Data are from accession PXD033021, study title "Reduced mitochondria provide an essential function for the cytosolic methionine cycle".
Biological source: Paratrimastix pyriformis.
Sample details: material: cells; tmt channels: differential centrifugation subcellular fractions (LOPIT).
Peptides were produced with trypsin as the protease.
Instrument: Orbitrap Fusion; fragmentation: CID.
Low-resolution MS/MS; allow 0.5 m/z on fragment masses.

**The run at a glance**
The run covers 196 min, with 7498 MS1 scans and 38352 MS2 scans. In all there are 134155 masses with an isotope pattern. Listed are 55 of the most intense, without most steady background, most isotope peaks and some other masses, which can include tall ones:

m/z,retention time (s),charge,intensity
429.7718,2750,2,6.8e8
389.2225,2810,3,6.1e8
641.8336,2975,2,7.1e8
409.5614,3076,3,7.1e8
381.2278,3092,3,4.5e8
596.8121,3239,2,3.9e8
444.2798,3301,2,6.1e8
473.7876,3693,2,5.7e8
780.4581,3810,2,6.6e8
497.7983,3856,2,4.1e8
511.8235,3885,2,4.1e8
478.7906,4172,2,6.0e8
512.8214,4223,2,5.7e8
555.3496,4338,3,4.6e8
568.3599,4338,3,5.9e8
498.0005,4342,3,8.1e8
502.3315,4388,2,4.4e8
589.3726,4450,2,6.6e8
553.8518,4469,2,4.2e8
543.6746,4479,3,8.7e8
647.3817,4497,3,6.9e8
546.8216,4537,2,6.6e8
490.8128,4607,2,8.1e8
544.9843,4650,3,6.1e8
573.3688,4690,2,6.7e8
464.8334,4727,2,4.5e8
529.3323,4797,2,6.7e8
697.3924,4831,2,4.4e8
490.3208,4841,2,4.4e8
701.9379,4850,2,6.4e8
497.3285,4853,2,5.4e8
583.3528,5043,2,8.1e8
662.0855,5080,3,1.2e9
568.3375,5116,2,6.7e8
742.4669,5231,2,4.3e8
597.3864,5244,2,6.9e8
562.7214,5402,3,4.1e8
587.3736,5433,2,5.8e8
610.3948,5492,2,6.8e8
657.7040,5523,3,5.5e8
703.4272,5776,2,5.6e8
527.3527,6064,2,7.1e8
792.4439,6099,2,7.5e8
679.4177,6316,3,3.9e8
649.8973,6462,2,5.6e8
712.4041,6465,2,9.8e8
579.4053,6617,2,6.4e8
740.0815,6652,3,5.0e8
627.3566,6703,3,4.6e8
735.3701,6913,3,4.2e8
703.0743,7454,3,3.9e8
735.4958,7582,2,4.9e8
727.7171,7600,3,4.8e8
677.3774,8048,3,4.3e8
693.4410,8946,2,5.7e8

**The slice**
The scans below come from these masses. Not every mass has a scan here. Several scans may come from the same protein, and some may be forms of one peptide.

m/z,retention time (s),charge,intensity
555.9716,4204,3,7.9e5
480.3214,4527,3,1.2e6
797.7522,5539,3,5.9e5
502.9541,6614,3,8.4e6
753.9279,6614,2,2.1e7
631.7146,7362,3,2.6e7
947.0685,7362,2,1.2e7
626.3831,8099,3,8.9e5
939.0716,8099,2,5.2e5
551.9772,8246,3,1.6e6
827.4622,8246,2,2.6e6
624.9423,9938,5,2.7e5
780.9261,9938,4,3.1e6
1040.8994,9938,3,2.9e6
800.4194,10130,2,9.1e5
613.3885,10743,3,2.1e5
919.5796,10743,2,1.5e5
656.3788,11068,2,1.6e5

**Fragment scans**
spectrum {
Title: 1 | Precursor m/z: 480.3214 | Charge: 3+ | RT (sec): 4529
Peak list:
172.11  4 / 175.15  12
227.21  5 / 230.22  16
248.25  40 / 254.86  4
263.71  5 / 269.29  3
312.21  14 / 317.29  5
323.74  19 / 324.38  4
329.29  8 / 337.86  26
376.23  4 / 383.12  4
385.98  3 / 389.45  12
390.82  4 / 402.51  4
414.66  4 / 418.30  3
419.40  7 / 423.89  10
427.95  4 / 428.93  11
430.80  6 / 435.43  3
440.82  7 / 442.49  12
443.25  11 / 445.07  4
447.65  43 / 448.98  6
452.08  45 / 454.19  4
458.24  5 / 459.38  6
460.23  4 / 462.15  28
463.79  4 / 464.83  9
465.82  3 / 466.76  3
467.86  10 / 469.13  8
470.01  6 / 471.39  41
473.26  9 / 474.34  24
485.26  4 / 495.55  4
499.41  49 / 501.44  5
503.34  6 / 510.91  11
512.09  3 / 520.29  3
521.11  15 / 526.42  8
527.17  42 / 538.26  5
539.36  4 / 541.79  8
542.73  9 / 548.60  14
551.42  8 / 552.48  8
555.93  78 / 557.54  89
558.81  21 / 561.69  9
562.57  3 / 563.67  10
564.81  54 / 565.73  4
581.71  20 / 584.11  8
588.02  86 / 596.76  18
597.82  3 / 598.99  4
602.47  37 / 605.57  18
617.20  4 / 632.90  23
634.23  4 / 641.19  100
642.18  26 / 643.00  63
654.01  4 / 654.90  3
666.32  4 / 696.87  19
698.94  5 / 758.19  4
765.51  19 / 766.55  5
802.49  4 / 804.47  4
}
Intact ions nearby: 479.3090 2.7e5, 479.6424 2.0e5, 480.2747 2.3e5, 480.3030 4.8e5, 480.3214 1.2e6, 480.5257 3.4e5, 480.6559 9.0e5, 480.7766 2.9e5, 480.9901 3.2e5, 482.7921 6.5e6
Proposed peptide: (tmt)-SK(tmt)PLLIPGR, probability 85%
Source protein: NAD(P) transhydrogenase, mitochondrial (PAPYR_8461, B0F474)
Ion assignments:
175.15,y1
312.21,y3-17
317.29,b1
329.29,y3
337.86,b2(2+)
474.34,precursor-18(3+)
499.41,b5(2+)
555.93,b6(2+)
632.90,b8(2+)
765.51,y7
766.55,y7+i

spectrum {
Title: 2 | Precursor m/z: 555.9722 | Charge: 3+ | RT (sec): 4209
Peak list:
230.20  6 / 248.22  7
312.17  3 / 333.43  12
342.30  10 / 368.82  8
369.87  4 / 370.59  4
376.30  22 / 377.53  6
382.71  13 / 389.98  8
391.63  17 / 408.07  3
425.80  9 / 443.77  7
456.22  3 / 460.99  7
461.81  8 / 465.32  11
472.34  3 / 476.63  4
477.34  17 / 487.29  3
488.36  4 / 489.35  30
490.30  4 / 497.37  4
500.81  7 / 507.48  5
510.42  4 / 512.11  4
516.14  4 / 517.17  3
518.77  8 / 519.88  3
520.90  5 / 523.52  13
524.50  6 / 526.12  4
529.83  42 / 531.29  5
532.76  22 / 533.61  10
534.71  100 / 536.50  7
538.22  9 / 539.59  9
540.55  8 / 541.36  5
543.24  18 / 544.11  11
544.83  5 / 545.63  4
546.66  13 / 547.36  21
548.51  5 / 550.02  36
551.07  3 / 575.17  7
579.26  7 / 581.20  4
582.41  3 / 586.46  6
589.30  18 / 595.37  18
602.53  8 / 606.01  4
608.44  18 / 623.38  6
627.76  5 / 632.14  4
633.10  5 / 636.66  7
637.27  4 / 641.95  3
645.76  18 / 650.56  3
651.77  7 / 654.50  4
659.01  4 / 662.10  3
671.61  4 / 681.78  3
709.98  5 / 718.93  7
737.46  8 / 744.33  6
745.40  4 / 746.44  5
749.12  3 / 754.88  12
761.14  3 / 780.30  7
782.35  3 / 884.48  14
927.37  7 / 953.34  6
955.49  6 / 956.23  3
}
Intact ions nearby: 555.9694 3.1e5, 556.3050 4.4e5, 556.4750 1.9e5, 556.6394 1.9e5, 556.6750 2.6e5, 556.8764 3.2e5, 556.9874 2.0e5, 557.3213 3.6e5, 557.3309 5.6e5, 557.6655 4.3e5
Proposed peptide: (tmt)-SQHTVFQ(deam)MTK(tmt), probability 98%
Source protein: NAD(P) transhydrogenase, mitochondrial (PAPYR_8461, B0F474)
Ion assignments:
342.30,b4(2+)
376.30,y1
382.71,b5-18(2+)
391.63,b5(2+)
465.32,b6(2+)
477.34,y2
529.83,b7(2+)
543.24,y7(2+)
550.02,precursor-18(3+)
595.37,b8(2+)
608.44,y3
645.76,b9(2+)
737.46,y4
884.48,y5

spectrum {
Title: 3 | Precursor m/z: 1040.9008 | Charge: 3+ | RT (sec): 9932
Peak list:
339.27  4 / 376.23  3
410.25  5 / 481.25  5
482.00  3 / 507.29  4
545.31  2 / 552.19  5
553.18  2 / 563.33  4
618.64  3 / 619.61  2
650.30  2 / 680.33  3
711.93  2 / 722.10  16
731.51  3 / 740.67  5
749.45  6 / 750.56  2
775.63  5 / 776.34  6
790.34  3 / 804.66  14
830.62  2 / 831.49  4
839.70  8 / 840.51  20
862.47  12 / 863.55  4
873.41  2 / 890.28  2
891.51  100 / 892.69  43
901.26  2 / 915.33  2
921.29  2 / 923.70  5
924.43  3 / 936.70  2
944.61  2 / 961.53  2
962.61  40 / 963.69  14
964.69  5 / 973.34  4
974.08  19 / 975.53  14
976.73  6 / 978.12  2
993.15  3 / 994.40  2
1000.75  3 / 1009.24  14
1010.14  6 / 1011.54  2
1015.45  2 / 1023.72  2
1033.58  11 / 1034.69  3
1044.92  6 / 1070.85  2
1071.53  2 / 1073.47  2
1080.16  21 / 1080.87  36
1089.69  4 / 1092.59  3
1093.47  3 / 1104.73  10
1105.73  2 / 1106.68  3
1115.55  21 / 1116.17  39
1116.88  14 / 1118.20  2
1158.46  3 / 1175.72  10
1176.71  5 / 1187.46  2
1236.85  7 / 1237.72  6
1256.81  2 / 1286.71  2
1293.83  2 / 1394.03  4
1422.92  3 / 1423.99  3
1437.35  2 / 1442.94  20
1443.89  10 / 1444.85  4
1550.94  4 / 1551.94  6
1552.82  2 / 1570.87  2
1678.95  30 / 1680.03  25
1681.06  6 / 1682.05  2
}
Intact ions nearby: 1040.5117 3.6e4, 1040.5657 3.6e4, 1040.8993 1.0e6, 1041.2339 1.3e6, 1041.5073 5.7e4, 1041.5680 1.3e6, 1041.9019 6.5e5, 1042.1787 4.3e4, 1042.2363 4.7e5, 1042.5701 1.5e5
Proposed peptide: (tmt)-SFVSVILGGFGEGAGAPAVAAAAPTGEMK(tmt), probability 99%
Source protein: NAD(P) transhydrogenase, mitochondrial (PAPYR_8461, B0F474)
Ion assignments:
376.23,y1
507.29,y2
563.33,b3
650.30,b4
722.10,y13(2+)
731.51,b5-18
749.45,b5
750.56,b5+i
804.66,b15(2+)
862.47,b6
863.55,b6+i
891.51,y6
892.69,y6+i
944.61,y7-18
962.61,y7
963.69,y7+i
975.53,b7
976.73,b7+i
1009.24,b20(2+)
1033.58,y8
1034.69,y8+i
1080.16,b22(2+)
1089.69,b9
1104.73,y9
1105.73,y9+i
1115.55,b23(2+)
1175.72,y10
1176.71,y10+i
1236.85,b10
1237.72,b10+i
1293.83,b11
1422.92,b12
1423.99,b12+i
1442.94,y13
1443.89,y13+i
1550.94,b14
1570.87,y15
1678.95,b16
1680.03,b16+i

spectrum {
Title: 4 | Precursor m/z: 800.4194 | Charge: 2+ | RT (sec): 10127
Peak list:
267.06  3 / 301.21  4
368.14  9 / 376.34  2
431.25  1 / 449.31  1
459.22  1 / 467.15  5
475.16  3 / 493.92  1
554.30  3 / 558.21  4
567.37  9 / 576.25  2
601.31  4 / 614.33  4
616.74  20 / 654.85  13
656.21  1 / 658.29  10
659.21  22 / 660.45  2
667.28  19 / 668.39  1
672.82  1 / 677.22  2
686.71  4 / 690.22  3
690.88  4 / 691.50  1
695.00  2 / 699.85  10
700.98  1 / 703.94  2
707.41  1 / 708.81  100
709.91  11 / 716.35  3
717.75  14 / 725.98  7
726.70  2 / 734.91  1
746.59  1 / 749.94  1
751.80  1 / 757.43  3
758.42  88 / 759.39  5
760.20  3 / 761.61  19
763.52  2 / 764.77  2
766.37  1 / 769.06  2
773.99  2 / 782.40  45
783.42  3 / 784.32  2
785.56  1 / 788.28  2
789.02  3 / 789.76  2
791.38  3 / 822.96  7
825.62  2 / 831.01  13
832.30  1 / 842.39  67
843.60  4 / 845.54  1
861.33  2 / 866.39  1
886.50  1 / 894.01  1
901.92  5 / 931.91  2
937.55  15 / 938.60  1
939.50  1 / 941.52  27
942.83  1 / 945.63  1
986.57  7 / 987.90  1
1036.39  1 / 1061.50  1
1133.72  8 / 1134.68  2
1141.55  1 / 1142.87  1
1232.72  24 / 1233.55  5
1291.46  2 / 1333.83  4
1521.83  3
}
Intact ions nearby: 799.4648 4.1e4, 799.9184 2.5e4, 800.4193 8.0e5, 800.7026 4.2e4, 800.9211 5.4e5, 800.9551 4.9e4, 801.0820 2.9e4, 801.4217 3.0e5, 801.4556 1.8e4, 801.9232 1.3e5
Proposed peptide: (tmt)-DQSVVPMFVTTF, probability 99%
Source protein: NAD(P) transhydrogenase, mitochondrial (PAPYR_8461, B0F474)
Ion assignments:
267.06,y2
368.14,y3
467.15,y4
614.33,y5
659.21,b4
758.42,b5
759.39,b5+i
791.38,precursor-18(2+)
842.39,y7
941.52,y8
986.57,b7
1133.72,b8
1134.68,b8+i
1232.72,b9
1233.55,b9+i
1333.83,b10

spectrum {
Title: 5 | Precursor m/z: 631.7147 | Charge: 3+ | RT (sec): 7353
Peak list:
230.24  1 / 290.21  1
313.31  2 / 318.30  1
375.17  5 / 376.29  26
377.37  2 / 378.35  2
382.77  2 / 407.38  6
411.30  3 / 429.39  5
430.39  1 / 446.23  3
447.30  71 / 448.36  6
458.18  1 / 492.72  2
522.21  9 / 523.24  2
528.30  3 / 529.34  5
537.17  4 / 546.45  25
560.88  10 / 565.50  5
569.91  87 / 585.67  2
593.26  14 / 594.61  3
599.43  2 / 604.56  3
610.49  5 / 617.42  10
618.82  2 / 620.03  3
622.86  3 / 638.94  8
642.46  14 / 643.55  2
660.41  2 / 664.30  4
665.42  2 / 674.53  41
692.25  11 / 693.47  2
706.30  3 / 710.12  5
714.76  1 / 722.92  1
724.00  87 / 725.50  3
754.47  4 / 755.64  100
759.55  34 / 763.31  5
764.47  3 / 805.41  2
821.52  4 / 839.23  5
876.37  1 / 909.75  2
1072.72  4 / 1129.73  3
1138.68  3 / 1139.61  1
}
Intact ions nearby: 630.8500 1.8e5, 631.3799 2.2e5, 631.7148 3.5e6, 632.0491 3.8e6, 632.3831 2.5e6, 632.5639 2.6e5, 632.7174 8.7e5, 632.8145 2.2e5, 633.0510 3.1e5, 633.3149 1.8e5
Proposed peptide: (tmt)-SLVIIPGYGM(ox)AVAK(tmt), probability 99%
Source protein: NAD(P) transhydrogenase, mitochondrial (PAPYR_8461, B0F474)
Ion assignments:
376.29,y1
377.37,y1+i
382.77,y5(2+)
411.30,y6(2+)
429.39,y2-18
447.30,y2
448.36,y2+i
546.45,y3
560.88,y9-18(2+)
565.50,b9(2+)
569.91,y9(2+)
617.42,y4
638.94,b10(2+)
642.46,b4
643.55,b4+i
674.53,b11(2+)
724.00,b12(2+)
755.64,b5
759.55,b13(2+)
821.52,y6
1072.72,b8
1129.73,b9
1138.68,y9
1139.61,y9+i

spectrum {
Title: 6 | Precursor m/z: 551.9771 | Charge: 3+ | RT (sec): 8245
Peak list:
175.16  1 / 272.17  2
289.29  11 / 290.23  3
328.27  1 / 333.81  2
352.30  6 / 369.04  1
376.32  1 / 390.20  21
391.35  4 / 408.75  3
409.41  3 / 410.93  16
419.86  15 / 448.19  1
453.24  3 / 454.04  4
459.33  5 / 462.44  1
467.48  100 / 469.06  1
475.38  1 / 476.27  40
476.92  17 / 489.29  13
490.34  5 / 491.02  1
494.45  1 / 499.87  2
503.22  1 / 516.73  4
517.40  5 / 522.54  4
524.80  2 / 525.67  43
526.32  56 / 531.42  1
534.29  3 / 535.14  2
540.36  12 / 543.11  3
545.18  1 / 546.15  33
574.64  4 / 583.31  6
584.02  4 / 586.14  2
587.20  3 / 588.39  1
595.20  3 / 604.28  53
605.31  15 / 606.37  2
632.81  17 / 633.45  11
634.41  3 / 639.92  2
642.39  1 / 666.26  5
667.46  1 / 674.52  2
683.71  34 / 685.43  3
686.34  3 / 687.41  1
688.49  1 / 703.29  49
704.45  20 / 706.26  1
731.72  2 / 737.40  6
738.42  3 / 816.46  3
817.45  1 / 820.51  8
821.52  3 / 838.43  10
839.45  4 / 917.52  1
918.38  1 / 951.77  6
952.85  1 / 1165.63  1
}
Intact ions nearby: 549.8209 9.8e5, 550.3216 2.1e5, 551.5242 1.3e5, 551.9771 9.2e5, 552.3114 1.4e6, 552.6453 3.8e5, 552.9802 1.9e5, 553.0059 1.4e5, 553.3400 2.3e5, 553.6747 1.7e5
Proposed peptide: (tmt)-FAFAATLVDVTNR, probability 99%
Source protein: NAD(P) transhydrogenase, mitochondrial (PAPYR_8461, B0F474)
Ion assignments:
272.17,y2-17
289.29,y2
352.30,y6(2+)
390.20,y3
391.35,y3+i
408.75,y7(2+)
410.93,b6-18(2+)
419.86,b6(2+)
459.33,y8(2+)
467.48,b7-18(2+)
476.27,b7(2+)
489.29,y4
490.34,y4+i
525.67,b8(2+)
546.15,precursor-18(3+)
583.31,b9(2+)
587.20,y5-17
588.39,y5-17+i
604.28,y5
605.31,y5+i
632.81,b10(2+)
666.26,b4
674.52,b11-18(2+)
683.71,b11(2+)
703.29,y6
704.45,y6+i
737.40,b5
738.42,b5+i
816.46,y7
817.45,y7+i
820.51,b6-18
821.52,b6-18+i
838.43,b6
839.45,b6+i
917.52,y8
1165.63,b9

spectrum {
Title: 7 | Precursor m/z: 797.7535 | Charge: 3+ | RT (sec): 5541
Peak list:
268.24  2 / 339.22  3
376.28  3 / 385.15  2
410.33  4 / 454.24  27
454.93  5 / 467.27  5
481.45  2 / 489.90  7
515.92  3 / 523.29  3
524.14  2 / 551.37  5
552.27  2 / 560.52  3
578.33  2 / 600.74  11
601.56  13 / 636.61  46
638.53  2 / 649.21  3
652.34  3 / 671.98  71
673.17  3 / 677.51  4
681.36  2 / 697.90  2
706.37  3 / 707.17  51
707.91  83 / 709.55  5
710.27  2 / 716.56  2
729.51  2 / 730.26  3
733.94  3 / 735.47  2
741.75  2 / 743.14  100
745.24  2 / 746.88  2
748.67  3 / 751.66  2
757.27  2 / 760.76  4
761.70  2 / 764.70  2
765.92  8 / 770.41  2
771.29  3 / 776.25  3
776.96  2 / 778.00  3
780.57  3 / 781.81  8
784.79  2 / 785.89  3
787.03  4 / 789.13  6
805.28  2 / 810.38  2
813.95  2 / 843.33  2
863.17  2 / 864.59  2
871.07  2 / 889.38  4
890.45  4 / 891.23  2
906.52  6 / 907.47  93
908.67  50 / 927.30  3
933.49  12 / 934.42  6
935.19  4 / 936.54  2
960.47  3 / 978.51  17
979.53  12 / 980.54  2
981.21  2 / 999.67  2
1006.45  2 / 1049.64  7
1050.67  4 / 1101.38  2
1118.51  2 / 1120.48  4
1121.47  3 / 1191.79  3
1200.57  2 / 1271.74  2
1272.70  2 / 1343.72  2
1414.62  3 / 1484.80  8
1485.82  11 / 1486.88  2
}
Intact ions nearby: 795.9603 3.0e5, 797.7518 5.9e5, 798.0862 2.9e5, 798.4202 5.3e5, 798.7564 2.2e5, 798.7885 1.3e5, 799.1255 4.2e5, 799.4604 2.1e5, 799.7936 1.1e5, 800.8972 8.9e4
Proposed peptide: (tmt)-GGFGEGAGAPAVAAAAPTGEM(ox)K(tmt), probability 99%
Source protein: NAD(P) transhydrogenase, mitochondrial (PAPYR_8461, B0F474)
Ion assignments:
376.28,y1
454.24,y6(2+)
489.90,y7(2+)
523.29,y2
551.37,b11(2+)
600.74,b12(2+)
636.61,b13(2+)
652.34,y3
671.98,b14(2+)
677.51,b5
706.37,a6
707.17,b15(2+)
709.55,y4
733.94,b16-18(2+)
743.14,b16(2+)
907.47,y6
908.67,y6+i
933.49,b9
934.42,b9+i
960.47,y7-18
978.51,y7
979.53,y7+i
1049.64,y8
1050.67,y8+i
1191.79,y10
1200.57,b12
1271.74,b13
1272.70,b13+i
1343.72,y12-18
1484.80,b16

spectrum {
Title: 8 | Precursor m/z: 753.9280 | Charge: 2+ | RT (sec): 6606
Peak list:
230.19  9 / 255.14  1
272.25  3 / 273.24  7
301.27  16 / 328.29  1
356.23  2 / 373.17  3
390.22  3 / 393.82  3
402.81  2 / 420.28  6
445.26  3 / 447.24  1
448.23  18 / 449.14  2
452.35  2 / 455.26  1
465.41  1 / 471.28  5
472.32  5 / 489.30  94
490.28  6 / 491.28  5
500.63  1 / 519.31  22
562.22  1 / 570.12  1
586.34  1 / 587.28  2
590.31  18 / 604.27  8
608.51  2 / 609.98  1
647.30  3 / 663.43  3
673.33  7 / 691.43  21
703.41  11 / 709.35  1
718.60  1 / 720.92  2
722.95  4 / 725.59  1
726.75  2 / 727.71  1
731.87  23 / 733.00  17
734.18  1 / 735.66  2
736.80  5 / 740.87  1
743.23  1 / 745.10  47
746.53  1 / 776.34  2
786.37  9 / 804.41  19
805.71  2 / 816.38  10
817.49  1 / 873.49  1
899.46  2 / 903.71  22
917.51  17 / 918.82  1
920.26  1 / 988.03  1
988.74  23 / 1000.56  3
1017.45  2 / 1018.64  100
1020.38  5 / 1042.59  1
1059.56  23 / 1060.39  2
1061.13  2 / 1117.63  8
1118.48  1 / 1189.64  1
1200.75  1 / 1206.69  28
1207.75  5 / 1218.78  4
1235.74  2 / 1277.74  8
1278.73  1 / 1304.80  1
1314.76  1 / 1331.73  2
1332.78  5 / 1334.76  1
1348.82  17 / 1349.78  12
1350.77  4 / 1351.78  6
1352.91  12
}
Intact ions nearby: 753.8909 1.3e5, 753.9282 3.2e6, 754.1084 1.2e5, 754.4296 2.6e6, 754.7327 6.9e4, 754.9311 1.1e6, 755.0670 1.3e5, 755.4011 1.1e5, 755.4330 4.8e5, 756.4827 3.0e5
Against scan 6, the neutral mass is about 147.07 Da lighter. The peaks in common include that scan's y3, y4, y5, y6, y7 and y8. Shifted by that mass: that scan's b4 to 519.31 (b3 here), b5 to 590.31 (b4 here), b6 to 691.43 (b5 here), b9 to 1018.64 (b8 here).
Proposed peptide: (tmt)-AFAATLVDVTNR, probability 99%
Source protein: NAD(P) transhydrogenase, mitochondrial (PAPYR_8461, B0F474)
Ion assignments:
272.25,y2-17
273.24,a1
301.27,b1
373.17,y3-17
390.22,y3
420.28,a2
448.23,b2
449.14,b2+i
471.28,y4-18
489.30,y4
490.28,y4+i
519.31,b3
587.28,y5-17
590.31,b4
604.27,y5
663.43,a5
673.33,b5-18
691.43,b5
703.41,y6
745.10,precursor-18(2+)
804.41,b6
816.38,y7
817.49,y7+i
899.46,y8-18
903.71,b7
917.51,y8
988.74,y9
1000.56,b8-18
1018.64,b8
1059.56,y10
1060.39,y10+i
1117.63,b9
1118.48,b9+i
1206.69,y11
1207.75,y11+i
1218.78,b10
1332.78,b11

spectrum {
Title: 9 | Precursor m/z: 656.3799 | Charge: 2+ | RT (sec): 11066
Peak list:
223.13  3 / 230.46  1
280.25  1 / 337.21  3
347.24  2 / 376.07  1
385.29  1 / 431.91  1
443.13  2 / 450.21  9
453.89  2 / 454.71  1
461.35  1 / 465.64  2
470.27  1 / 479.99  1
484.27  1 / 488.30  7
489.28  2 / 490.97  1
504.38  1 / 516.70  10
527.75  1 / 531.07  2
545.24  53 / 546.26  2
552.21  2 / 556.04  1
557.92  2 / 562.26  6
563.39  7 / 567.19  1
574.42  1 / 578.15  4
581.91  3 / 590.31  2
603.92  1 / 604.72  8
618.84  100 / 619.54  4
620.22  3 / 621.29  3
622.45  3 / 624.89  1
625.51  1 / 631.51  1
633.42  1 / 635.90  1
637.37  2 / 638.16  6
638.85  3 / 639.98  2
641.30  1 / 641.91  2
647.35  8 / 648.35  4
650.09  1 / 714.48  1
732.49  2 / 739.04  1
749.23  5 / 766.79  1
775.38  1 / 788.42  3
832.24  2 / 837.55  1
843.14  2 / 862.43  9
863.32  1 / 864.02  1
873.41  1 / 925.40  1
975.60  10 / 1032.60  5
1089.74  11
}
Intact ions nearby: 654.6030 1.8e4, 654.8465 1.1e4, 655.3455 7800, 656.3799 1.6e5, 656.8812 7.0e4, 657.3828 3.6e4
Relative to scan 3, this peptide measures about 1808.94 Da lighter. Recurring here: that scan's b6, b7 and b9.
Proposed peptide: (tmt)-SFVSVILGGFG, probability 99%
Source protein: NAD(P) transhydrogenase, mitochondrial (PAPYR_8461, B0F474)
Ion assignments:
223.13,y2
337.21,y4
450.21,y5
545.24,b3-18
546.26,b3-18+i
622.45,a4
647.35,precursor-18(2+)
862.43,b6
863.32,b6+i
975.60,b7
1032.60,b8
1089.74,b9

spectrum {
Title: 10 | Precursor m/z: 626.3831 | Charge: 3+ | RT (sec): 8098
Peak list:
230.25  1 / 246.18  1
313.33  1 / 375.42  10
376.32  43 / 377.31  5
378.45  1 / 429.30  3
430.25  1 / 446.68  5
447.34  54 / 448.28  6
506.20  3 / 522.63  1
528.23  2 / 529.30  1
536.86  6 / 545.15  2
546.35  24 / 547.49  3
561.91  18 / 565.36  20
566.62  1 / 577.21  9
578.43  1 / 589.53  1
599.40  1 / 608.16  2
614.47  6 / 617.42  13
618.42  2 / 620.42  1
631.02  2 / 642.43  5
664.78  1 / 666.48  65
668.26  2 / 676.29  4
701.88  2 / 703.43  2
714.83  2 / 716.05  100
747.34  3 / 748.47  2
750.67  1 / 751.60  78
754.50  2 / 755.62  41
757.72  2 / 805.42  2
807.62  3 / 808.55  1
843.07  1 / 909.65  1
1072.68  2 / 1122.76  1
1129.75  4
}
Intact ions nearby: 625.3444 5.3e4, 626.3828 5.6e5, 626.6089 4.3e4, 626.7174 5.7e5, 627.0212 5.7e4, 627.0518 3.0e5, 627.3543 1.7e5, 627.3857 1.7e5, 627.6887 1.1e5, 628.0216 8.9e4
Relative to scan 5, the neutral mass is about 15.99 Da lighter. Recurring here: scan 5's b5, b8, b9, b9(2+), y1, y2, y3 and y4. Moved by the same mass, divided by the ion's charge: that scan's b11(2+) to 666.48, b12(2+) to 716.05, b13(2+) to 751.60, y6 to 805.42, y9(2+) to 561.91.
Proposed peptide: (tmt)-SLVIIPGYGMAVAK(tmt), probability 99%
Source protein: NAD(P) transhydrogenase, mitochondrial (PAPYR_8461, B0F474)
Ion assignments:
376.32,y1
377.31,y1+i
429.30,y2-18
447.34,y2
448.28,y2+i
536.86,b8(2+)
546.35,y3
547.49,y3+i
561.91,y9(2+)
565.36,b9(2+)
614.47,a4
617.42,y4
642.43,b4
666.48,b11(2+)
716.05,b12(2+)
751.60,b13(2+)
755.62,b5
805.42,y6
909.65,b7
1072.68,b8
1129.75,b9

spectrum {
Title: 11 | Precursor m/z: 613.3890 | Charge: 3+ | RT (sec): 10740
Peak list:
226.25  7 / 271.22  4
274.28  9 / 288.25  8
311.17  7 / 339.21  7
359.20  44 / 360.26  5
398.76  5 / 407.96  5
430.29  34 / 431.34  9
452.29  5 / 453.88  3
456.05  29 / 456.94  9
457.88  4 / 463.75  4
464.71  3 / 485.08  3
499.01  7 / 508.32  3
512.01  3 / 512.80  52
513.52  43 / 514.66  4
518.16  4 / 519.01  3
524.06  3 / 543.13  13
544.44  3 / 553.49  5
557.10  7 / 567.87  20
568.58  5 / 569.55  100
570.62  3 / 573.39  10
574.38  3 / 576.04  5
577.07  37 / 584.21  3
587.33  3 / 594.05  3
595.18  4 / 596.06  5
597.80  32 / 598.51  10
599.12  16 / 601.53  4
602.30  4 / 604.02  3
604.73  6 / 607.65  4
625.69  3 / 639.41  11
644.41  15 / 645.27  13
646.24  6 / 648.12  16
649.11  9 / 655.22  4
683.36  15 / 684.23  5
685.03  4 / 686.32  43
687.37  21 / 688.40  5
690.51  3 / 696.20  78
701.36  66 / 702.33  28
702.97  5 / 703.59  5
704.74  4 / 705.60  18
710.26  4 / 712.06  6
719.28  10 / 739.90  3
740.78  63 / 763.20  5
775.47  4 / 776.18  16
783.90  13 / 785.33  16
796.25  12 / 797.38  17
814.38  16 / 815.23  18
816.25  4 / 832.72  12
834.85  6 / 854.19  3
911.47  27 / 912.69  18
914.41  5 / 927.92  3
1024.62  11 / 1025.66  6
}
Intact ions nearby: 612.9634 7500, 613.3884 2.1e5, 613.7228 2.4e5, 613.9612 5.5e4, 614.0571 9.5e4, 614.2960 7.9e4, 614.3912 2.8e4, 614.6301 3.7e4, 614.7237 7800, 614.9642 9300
Proposed peptide: (tmt)-VMIIPGAIIGTIAALR, probability 99%
Source protein: NAD(P) transhydrogenase, mitochondrial (PAPYR_8461, B0F474)
Ion assignments:
288.25,y2
359.20,y3
360.26,y3+i
430.29,y4
431.34,y4+i
512.80,b8(2+)
567.87,y12-18(2+)
569.55,b9(2+)
573.39,b3
574.38,b3+i
577.07,y12(2+)
597.80,b10(2+)
639.41,b11-18(2+)
644.41,y6
683.36,y7-18
684.23,y7-18+i
686.32,b4
687.37,b4+i
701.36,y7
702.33,y7+i
740.78,b13(2+)
776.18,b14(2+)
797.38,y8-17
814.38,y8
832.72,b15(2+)
911.47,b7
1024.62,b8
1025.66,b8+i

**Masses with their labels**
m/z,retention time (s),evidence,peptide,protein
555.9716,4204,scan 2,(tmt)-SQHTVFQ(deam)MTK(tmt),"NAD(P) transhydrogenase, mitochondrial (B0F474)"
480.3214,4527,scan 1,(tmt)-SK(tmt)PLLIPGR,"NAD(P) transhydrogenase, mitochondrial (B0F474)"
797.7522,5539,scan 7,(tmt)-GGFGEGAGAPAVAAAAPTGEM(ox)K(tmt),"NAD(P) transhydrogenase, mitochondrial (B0F474)"
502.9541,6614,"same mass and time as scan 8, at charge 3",(tmt)-AFAATLVDVTNR,"NAD(P) transhydrogenase, mitochondrial (B0F474)"
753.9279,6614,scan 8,(tmt)-AFAATLVDVTNR,"NAD(P) transhydrogenase, mitochondrial (B0F474)"
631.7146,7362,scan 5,(tmt)-SLVIIPGYGM(ox)AVAK(tmt),"NAD(P) transhydrogenase, mitochondrial (B0F474)"
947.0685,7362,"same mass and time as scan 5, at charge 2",(tmt)-SLVIIPGYGM(ox)AVAK(tmt),"NAD(P) transhydrogenase, mitochondrial (B0F474)"
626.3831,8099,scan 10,(tmt)-SLVIIPGYGMAVAK(tmt),"NAD(P) transhydrogenase, mitochondrial (B0F474)"
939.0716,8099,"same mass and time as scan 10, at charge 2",(tmt)-SLVIIPGYGMAVAK(tmt),"NAD(P) transhydrogenase, mitochondrial (B0F474)"
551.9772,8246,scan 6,(tmt)-FAFAATLVDVTNR,"NAD(P) transhydrogenase, mitochondrial (B0F474)"
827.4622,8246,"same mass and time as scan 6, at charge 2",(tmt)-FAFAATLVDVTNR,"NAD(P) transhydrogenase, mitochondrial (B0F474)"
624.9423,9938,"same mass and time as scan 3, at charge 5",(tmt)-SFVSVILGGFGEGAGAPAVAAAAPTGEMK(tmt),"NAD(P) transhydrogenase, mitochondrial (B0F474)"
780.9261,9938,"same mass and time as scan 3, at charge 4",(tmt)-SFVSVILGGFGEGAGAPAVAAAAPTGEMK(tmt),"NAD(P) transhydrogenase, mitochondrial (B0F474)"
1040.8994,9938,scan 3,(tmt)-SFVSVILGGFGEGAGAPAVAAAAPTGEMK(tmt),"NAD(P) transhydrogenase, mitochondrial (B0F474)"
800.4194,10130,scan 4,(tmt)-DQSVVPMFVTTF,"NAD(P) transhydrogenase, mitochondrial (B0F474)"
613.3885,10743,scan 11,(tmt)-VMIIPGAIIGTIAALR,"NAD(P) transhydrogenase, mitochondrial (B0F474)"
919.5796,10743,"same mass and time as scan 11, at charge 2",(tmt)-VMIIPGAIIGTIAALR,"NAD(P) transhydrogenase, mitochondrial (B0F474)"
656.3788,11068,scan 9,(tmt)-SFVSVILGGFG,"NAD(P) transhydrogenase, mitochondrial (B0F474)"

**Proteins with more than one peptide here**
- Scans 1, 2, 3, 4, 5, 6, 7, 8, 9, 10 and 11: 10 peptides of NAD(P) transhydrogenase, mitochondrial (PAPYR_8461, B0F474). These scans cover residues 58-70, 75-102, 181-189, 299-327 and 343-366 of its 1151 residues.